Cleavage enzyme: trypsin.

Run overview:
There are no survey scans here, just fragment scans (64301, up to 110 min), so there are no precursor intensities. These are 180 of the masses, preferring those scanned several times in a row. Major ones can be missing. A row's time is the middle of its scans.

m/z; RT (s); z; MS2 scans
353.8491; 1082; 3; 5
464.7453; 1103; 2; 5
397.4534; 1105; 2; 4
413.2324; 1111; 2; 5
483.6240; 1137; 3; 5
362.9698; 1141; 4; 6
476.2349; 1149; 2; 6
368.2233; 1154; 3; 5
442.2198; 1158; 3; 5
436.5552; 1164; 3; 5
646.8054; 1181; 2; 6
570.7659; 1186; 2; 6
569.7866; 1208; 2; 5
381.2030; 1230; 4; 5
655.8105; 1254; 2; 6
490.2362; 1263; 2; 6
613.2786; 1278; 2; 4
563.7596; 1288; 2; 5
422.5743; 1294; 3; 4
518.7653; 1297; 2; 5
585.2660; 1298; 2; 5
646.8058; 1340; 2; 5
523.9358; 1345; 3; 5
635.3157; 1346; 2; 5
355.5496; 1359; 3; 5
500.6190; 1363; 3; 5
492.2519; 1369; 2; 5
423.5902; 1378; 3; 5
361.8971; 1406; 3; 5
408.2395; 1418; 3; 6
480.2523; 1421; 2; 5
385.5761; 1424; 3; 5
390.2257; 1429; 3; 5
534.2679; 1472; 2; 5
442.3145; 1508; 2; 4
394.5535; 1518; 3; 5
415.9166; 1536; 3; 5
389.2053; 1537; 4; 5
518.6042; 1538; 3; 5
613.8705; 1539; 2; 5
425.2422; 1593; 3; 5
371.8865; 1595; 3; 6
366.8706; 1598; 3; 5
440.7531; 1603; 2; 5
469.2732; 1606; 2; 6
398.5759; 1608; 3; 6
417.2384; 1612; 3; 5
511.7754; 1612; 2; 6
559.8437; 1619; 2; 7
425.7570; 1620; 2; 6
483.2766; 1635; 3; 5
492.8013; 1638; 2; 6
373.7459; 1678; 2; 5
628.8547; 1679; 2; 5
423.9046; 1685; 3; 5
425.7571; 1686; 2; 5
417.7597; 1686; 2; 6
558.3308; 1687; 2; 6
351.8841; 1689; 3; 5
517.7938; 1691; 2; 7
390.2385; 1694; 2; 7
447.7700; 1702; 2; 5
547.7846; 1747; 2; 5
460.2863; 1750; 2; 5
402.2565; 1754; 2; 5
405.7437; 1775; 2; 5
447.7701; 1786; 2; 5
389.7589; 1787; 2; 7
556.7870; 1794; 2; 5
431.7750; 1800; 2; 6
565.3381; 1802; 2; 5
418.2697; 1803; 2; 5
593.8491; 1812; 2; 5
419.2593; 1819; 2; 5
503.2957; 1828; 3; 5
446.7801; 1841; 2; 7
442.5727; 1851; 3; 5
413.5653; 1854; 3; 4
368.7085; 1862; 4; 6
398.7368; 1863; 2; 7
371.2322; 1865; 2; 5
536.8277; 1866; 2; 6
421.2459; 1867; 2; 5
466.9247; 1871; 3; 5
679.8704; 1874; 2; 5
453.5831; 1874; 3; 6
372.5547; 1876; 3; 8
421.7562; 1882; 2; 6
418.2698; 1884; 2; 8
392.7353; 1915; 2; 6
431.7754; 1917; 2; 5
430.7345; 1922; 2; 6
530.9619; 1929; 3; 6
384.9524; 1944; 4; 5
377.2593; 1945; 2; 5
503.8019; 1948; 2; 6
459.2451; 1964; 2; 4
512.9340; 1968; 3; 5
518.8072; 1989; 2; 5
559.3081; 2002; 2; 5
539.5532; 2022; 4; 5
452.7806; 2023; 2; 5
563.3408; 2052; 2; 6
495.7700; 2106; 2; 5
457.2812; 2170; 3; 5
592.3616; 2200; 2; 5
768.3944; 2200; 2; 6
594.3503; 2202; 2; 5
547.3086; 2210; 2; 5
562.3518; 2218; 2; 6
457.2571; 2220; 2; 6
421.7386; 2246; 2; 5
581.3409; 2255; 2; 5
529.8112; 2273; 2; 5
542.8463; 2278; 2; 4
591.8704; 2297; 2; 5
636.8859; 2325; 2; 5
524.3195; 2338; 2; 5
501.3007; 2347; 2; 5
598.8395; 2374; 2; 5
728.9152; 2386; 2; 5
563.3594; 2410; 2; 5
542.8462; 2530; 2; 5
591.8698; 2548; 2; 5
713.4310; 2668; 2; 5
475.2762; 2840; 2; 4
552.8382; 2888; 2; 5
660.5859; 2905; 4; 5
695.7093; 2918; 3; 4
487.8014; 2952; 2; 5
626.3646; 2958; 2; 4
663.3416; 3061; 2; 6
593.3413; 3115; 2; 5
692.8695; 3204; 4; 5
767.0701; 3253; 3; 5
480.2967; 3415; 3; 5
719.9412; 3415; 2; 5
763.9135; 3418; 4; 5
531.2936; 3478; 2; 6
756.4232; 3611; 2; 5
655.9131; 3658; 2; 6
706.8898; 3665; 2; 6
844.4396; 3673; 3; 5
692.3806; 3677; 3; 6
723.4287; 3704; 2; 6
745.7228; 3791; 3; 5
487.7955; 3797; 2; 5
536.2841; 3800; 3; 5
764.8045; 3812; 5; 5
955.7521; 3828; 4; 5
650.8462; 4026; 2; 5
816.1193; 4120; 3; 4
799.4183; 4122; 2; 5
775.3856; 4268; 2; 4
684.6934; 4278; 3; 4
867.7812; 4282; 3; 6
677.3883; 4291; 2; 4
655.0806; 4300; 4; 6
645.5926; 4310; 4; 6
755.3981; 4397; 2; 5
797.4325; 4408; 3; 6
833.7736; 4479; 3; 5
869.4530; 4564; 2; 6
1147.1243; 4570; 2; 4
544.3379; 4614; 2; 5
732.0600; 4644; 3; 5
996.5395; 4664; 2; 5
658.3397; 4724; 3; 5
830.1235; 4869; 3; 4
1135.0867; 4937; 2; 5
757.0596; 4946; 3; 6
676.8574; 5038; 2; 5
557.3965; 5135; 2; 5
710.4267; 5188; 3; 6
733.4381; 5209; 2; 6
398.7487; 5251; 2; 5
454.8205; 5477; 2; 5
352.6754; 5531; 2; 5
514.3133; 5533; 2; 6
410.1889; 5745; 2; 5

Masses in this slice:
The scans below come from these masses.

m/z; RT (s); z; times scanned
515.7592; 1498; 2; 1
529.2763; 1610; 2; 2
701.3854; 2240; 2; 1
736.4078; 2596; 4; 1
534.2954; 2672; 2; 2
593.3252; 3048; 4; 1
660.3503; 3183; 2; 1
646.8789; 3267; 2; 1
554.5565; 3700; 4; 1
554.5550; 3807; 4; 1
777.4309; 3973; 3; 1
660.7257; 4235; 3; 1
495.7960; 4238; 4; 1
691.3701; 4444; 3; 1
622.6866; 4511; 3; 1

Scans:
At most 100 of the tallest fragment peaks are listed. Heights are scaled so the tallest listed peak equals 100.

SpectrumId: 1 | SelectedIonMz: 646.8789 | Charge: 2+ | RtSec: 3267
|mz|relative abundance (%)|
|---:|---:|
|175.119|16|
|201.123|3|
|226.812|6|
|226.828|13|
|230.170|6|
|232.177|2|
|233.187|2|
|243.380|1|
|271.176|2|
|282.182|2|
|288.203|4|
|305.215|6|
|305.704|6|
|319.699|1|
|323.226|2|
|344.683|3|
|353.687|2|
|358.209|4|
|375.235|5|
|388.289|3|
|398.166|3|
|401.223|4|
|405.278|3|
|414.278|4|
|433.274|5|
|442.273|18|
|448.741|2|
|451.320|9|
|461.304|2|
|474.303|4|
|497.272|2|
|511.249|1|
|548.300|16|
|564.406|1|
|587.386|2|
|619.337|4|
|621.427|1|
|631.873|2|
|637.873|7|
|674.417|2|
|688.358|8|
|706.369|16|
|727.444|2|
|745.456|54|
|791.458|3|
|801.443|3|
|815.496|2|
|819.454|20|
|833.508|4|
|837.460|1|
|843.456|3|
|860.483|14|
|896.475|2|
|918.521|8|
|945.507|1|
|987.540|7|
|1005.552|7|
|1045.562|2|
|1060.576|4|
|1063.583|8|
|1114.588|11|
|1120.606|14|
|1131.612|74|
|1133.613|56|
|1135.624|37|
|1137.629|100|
Candidate peptides: {"[+304.2071]-QDASLVSIR": 0.99}
Fragment annotation: 175.119 y1, 271.176 y2-NH3, 288.203 y2, 305.215 cleaved tag, 358.209 y3-NH3, 375.235 y3, 405.278 a1, 433.274 b1, 474.303 y4, 548.300 b2, 587.386 y5, 619.337 b3, 637.873 p-H2O++, 674.417 y6, 688.358 b4-H2O, 706.369 b4, 727.444 y7-H2O, 745.456 y7, 791.458 a5, 801.443 b5-H2O, 819.454 b5, 843.456 y8-NH3, 860.483 y8, 918.521 b6, 987.540 b7-H2O, 1005.552 b7

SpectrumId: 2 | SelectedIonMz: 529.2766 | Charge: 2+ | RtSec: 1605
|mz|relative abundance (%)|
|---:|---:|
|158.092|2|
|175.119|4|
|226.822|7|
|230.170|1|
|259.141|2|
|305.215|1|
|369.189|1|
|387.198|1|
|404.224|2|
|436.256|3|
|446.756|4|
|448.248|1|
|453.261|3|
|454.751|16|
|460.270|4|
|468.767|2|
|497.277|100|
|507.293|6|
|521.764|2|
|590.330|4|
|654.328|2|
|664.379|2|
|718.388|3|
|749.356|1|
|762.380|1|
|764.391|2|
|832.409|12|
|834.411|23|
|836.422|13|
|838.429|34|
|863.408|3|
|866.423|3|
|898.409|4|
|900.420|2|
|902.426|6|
Candidate peptides: {"[+304.2071]-MM[+15.9949]AASAR": 0.75, "[+304.2071]-M[+15.9949]MAASAR": 0.10}
The site of the modification is ambiguous.
Fragment annotation, assuming the first: 158.092 y1-NH3, 175.119 y1, 305.215 cleaved tag, 387.198 y4-NH3, 404.224 y4, 436.256 b1, 497.277 p-CH4SO++, 590.330 b3-CH4SO, 654.328 b3

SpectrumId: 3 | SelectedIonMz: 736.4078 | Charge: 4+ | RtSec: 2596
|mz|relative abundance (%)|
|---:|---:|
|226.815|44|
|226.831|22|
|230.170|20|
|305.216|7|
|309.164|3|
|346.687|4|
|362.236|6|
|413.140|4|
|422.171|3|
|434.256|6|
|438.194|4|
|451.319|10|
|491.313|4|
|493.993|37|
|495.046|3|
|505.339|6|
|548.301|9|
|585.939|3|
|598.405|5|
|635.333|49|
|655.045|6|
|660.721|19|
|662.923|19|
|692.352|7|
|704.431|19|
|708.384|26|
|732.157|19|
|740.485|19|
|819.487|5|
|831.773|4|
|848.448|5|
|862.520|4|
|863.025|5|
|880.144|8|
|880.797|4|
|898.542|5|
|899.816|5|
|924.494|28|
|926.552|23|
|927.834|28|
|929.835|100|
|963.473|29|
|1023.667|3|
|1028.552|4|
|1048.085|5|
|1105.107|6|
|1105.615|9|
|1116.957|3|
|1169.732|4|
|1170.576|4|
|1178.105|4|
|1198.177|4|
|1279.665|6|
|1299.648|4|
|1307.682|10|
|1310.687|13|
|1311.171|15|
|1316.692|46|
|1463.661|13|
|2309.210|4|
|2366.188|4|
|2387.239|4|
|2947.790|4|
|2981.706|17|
Candidate peptides: {"[+304.2071]-GGESVNDQGAEDQRQALK[+304.2071]K[+304.2071]": 0.99}
Fragment annotation: 305.216 cleaved tag, 362.236 b1, 451.319 y1, 493.993 y7+++, 548.301 b3, 598.405 y5++, 635.333 b4, 660.721 y12+++, 732.157 p-NH3++++, 740.485 y7++, 848.448 b6, 862.520 y9++, 863.025 y9++ iso1, 926.552 y11++, 963.473 b7, 1048.085 y13++, 1105.107 y14++, 1105.615 y14++ iso1, 1463.661 b12

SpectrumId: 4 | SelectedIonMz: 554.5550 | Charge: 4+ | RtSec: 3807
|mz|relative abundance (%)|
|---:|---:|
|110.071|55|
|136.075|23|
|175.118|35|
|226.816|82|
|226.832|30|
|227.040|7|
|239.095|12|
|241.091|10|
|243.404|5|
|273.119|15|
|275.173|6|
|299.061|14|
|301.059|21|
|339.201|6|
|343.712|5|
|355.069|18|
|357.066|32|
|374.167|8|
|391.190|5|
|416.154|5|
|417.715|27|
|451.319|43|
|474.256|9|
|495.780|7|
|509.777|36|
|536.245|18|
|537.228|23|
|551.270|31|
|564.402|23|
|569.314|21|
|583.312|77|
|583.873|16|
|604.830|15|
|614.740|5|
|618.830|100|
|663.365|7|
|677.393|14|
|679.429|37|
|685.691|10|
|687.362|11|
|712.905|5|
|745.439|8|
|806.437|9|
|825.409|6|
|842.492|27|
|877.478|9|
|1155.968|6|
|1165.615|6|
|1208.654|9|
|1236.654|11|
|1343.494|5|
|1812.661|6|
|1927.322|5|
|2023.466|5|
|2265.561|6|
Candidate peptides: {"[+304.2071]-REEDLAFAHYN[+0.9840]LK[+304.2071]": 0.99}
Fragment annotation: 110.071 immonium H, 136.075 immonium Y, 416.154 HYN[+0.9840] internal, 417.715 b4++, 451.319 y1, 474.256 b5++, 509.777 b6++, 551.270 b11+++, 564.402 y2, 583.312 b7++, 618.830 b8++, 679.429 y3, 687.362 b9++, 842.492 y4, 1165.615 b7, 1208.654 a8, 1236.654 b8

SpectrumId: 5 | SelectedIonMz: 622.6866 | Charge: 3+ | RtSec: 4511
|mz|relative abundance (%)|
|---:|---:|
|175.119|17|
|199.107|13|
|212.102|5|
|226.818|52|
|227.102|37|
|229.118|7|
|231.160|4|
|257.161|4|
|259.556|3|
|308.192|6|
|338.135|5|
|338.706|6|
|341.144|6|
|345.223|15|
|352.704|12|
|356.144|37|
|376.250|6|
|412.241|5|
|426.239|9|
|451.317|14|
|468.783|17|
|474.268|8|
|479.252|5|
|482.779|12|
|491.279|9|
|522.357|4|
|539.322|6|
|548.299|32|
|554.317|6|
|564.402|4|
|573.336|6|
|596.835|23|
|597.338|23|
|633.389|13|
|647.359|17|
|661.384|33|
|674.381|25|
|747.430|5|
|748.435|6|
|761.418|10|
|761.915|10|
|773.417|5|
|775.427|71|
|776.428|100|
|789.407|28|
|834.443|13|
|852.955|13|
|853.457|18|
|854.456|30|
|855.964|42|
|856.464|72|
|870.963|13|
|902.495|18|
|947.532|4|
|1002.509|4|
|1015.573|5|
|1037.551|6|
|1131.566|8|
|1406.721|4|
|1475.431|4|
Candidate peptides: {"[+304.2071]-RGGEFIIDTVEAVR": 0.99}
Fragment annotation: 175.119 y1, 231.160 b1++, 257.161 y2-NH3, 345.223 y3, 352.704 b4++, 426.239 b5++, 474.268 y4, 482.779 b6++, 539.322 b7++, 573.336 y5, 596.835 b8++, 597.338 b8++ iso1, 647.359 b9++, 674.381 y6, 761.418 b11++, 761.915 b11++ iso1, 789.407 y7, 834.443 b5-NH3, 902.495 y8, 947.532 b6-NH3, 1015.573 y9

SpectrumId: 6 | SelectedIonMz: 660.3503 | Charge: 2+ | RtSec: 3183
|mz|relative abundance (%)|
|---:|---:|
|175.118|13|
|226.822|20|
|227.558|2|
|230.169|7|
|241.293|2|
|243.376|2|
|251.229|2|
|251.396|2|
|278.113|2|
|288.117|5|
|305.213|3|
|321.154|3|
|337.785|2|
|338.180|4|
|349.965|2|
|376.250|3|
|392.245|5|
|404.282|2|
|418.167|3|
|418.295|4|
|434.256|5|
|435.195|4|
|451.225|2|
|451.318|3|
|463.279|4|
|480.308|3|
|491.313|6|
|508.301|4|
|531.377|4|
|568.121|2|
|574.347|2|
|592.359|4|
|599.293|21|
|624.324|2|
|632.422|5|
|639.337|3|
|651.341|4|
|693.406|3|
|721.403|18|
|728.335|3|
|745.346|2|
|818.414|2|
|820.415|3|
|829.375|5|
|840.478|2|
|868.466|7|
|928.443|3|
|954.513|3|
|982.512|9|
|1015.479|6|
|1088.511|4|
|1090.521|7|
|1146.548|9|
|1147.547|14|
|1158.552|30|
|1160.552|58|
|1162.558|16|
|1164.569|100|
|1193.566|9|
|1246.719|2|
Candidate peptides: {"[+304.2071]-SVTEFNYR": 0.99}
Fragment annotation: 175.118 y1, 305.213 cleaved tag, 321.154 y2-NH3, 338.180 y2, 392.245 b1, 435.195 y3-NH3, 491.313 b2, 574.347 b3-H2O, 592.359 b3, 599.293 y4, 651.341 p-H2O++, 693.406 a4, 721.403 b4, 728.335 y5, 829.375 y6, 840.478 a5, 868.466 b5, 928.443 y7, 954.513 a6, 982.512 b6

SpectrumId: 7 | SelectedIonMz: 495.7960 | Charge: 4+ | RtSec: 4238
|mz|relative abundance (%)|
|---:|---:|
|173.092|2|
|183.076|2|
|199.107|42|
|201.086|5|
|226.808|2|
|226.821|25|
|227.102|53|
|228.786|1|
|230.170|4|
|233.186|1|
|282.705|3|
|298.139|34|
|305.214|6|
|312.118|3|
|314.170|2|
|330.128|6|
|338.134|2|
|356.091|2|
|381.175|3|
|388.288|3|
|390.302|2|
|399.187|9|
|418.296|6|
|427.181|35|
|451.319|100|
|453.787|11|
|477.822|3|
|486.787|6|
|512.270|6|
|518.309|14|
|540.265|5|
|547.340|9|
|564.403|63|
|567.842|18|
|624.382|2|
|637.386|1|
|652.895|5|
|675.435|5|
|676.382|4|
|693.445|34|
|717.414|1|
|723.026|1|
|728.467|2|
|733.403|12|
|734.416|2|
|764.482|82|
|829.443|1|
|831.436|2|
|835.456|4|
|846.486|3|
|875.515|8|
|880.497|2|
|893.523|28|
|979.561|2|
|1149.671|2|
Candidate peptides: {"[+304.2071]-LEEGLVELRGEK[+304.2071]": 0.99}
Fragment annotation: 305.214 cleaved tag, 390.302 a1, 418.296 b1, 451.319 y1, 453.787 y5++, 518.309 y6++, 547.340 b2, 567.842 y7++, 624.382 y8++, 637.386 y3, 652.895 y9++, 676.382 b3, 717.414 y10++, 733.403 b4, 846.486 b5

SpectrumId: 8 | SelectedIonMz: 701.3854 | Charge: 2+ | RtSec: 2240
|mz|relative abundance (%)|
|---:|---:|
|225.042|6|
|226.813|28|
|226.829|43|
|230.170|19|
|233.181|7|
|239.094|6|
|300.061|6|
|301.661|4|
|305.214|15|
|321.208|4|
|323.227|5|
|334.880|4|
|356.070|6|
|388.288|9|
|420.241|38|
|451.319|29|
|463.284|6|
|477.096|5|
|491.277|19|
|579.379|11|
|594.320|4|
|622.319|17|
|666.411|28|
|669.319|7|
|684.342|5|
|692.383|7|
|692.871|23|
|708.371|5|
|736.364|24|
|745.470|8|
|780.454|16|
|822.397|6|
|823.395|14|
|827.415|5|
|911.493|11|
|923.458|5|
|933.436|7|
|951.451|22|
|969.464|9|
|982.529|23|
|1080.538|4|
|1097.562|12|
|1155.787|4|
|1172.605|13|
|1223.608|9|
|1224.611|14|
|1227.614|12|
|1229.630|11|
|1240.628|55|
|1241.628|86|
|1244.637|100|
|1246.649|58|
Candidate peptides: {"[+304.2071]-DAMNSQK[+304.2071]": 0.99}
Fragment annotation: 305.214 cleaved tag, 420.241 b1, 451.319 y1, 463.284 a2, 491.277 b2, 579.379 y2, 594.320 a3, 622.319 b3, 666.411 y3, 692.383 p-H2O++, 692.871 p-NH3++, 708.371 a4, 736.364 b4, 780.454 y4, 823.395 b5, 911.493 y5, 923.458 a6, 933.436 b6-H2O, 951.451 b6, 982.529 y6

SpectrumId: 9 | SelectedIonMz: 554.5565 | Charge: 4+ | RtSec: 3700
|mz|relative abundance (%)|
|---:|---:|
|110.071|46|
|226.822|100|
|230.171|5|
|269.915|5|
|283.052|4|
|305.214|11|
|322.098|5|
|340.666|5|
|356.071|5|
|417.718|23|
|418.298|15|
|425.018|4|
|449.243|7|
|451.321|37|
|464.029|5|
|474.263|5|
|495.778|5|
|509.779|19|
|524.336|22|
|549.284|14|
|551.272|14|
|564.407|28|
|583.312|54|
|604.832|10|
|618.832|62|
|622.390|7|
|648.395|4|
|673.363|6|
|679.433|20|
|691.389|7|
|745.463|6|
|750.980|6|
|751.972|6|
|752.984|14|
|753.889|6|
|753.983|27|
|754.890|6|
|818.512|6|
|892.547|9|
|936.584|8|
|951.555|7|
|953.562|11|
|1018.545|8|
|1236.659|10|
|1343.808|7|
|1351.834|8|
The same precursor as scan 4, but 2 min earlier. Recurring here: scan 4's b6++, b7++, b8, b8++, b11+++, y1, y2 and y3.
Candidate peptides: {"[+304.2071]-REEDLAFAHYN[+0.9840]LK[+304.2071]": 0.99}
Fragment annotation: 110.071 immonium H, 305.214 cleaved tag, 417.718 b4++, 451.321 y1, 474.263 b5++, 509.779 b6++, 551.272 b11+++, 564.407 y2, 583.312 b7++, 618.832 b8++, 679.433 y3, 691.389 y9++, 1018.545 b6, 1236.659 b8

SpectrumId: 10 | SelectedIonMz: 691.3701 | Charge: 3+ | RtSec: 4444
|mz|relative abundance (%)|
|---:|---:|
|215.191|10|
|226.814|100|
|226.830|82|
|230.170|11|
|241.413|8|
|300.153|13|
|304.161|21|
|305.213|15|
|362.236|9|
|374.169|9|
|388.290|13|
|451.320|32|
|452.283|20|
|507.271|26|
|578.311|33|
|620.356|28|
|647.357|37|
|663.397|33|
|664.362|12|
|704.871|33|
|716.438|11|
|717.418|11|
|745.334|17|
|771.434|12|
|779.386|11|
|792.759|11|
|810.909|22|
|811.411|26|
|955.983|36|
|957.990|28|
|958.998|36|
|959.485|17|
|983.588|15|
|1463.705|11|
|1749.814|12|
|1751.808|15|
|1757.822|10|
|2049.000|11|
Candidate peptides: {"[+304.2071]-FPDDWK[+304.2071]ELEER": 0.70}
Fragment annotation: 304.161 y2, 305.213 cleaved tag, 452.283 b1, 647.357 y7++, 664.362 b3, 704.871 y8++, 779.386 b4, 810.909 y10++, 811.411 y10++ iso1

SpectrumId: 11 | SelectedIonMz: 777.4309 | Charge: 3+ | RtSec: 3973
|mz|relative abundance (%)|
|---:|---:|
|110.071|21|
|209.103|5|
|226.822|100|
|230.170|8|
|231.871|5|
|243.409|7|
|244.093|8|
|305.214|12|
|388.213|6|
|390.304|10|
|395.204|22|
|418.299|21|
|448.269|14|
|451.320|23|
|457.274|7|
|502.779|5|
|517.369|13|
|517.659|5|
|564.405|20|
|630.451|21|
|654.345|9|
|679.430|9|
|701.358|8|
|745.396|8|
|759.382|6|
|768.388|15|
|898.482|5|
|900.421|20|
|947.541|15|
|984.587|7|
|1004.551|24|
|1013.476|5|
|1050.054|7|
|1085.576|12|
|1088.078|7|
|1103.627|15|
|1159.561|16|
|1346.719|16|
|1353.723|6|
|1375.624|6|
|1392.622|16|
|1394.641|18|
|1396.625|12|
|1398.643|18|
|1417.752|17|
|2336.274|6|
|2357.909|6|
Candidate peptides: {"[+304.2071]-IVISDDGVQDAHPDLK[+304.2071]": 0.99}
Fragment annotation: 110.071 immonium H, 305.214 cleaved tag, 390.304 a1, 418.299 b1, 448.269 y5-H2O++, 451.320 y1, 457.274 y5++, 517.369 b2, 564.405 y2, 630.451 b3, 679.430 y3, 947.541 b6, 984.587 y6, 1004.551 b7, 1103.627 b8, 1346.719 b10, 1417.752 b11

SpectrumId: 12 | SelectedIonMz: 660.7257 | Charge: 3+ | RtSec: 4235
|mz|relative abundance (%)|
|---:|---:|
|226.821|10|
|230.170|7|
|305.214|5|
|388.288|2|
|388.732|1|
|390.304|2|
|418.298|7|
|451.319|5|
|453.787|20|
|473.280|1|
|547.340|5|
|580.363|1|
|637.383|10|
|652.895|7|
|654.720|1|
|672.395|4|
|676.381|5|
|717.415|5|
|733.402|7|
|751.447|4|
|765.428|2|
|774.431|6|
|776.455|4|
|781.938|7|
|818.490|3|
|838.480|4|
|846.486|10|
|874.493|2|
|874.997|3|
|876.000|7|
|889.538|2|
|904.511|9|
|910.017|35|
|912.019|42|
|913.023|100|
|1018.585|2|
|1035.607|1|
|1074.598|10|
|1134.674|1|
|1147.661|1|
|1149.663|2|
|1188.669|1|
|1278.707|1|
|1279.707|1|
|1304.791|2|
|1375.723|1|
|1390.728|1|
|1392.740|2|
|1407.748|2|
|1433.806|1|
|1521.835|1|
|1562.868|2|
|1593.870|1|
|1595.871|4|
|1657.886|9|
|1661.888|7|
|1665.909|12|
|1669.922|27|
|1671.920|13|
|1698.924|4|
Same neutral mass as scan 7, at another charge and at about the same time. The peaks in common include scan 7's b3, b4, b5, y1, y3, y5++, y9++ and y10++.
Candidate peptides: {"[+304.2071]-LEEGLVELRGEK[+304.2071]": 0.99}
Fragment annotation: 305.214 cleaved tag, 388.732 y4-NH3++, 390.304 a1, 418.298 b1, 451.319 y1, 453.787 y5++, 547.340 b2, 580.363 y2, 637.383 y3, 652.895 y9++, 654.720 p-H2O+++, 672.395 b9++, 676.381 b3, 717.415 y10++, 733.402 b4, 765.428 b11++, 776.455 y4-NH3, 781.938 y11++, 818.490 a5, 846.486 b5, 889.538 y5-NH3, 1018.585 y6-NH3, 1035.607 y6, 1074.598 b7, 1134.674 y7, 1304.791 y9, 1562.868 y11

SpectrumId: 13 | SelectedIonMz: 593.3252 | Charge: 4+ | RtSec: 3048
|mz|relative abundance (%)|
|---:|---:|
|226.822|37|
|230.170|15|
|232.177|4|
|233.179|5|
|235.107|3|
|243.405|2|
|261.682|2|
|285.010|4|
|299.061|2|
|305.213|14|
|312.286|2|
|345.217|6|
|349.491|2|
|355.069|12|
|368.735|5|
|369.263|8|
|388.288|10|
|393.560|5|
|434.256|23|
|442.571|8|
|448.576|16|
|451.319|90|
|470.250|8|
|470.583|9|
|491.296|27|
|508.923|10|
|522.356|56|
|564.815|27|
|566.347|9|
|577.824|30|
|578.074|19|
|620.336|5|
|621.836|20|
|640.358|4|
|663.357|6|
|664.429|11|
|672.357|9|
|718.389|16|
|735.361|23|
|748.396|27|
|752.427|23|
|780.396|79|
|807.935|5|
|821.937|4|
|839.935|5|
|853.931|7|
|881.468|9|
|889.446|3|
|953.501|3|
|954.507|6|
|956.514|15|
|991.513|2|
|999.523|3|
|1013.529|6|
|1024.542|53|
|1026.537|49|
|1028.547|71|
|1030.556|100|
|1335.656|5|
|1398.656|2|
Candidate peptides: {"[+304.2071]-K[+304.2071]EDM[+15.9949]NTTDFAAAK[+304.2071]": 0.99}
Fragment annotation: 261.682 y2++, 305.213 cleaved tag, 369.263 b1++, 451.319 y1, 491.296 b3++, 522.356 y2, 564.815 b4++, 621.836 b5++, 663.357 b6-H2O++, 664.429 y4, 672.357 b6++, 780.396 b8++, 853.931 b9++, 889.446 b10++

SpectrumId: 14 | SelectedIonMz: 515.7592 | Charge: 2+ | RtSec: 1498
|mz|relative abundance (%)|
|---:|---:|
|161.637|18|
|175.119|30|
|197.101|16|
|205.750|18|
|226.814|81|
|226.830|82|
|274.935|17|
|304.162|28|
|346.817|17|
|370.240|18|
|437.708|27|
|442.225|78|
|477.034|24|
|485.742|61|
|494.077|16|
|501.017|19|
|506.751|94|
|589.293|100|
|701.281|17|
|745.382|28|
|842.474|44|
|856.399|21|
Candidate peptides: not identified

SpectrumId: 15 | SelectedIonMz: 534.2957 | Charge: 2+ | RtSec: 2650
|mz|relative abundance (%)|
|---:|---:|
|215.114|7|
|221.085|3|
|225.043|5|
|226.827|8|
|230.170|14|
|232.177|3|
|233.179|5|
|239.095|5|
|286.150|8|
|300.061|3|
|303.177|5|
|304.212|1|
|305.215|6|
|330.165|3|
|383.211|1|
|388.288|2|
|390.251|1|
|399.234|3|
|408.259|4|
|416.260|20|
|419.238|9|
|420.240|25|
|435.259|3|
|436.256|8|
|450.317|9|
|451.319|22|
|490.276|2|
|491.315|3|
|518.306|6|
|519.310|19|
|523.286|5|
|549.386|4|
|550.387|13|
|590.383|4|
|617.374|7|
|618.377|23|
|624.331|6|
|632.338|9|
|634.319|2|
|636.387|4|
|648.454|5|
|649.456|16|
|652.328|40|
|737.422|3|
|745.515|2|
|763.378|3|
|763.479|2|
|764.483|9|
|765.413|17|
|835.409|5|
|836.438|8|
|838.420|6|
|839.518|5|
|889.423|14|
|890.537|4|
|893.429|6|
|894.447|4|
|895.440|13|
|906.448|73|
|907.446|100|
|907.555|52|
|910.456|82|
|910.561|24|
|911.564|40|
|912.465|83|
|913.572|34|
Candidate peptides: {"[+304.2071]-MSEIAGR": 0.90}
Fragment annotation: 215.114 y2-NH3, 286.150 y3-NH3, 303.177 y3, 305.215 cleaved tag, 399.234 y4-NH3, 408.259 a1, 416.260 y4, 436.256 b1, 523.286 b2, 624.331 a3, 632.338 y6, 634.319 b3-H2O, 652.328 b3, 737.422 a4, 765.413 b4

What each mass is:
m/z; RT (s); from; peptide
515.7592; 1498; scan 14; no label
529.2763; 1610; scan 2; [+304.2071]-MM[+15.9949]AASAR (site uncertain)
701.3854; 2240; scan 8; [+304.2071]-DAMNSQK[+304.2071]
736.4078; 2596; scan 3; [+304.2071]-GGESVNDQGAEDQRQALK[+304.2071]K[+304.2071]
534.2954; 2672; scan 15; [+304.2071]-MSEIAGR
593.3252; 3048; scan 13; [+304.2071]-K[+304.2071]EDM[+15.9949]NTTDFAAAK[+304.2071]
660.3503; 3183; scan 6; [+304.2071]-SVTEFNYR
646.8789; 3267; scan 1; [+304.2071]-QDASLVSIR
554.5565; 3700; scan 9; [+304.2071]-REEDLAFAHYN[+0.9840]LK[+304.2071]
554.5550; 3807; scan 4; [+304.2071]-REEDLAFAHYN[+0.9840]LK[+304.2071]
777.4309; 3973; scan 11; [+304.2071]-IVISDDGVQDAHPDLK[+304.2071]
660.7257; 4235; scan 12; [+304.2071]-LEEGLVELRGEK[+304.2071]
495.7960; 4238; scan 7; [+304.2071]-LEEGLVELRGEK[+304.2071]
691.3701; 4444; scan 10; [+304.2071]-FPDDWK[+304.2071]ELEER (uncertain)
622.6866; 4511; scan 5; [+304.2071]-RGGEFIIDTVEAVR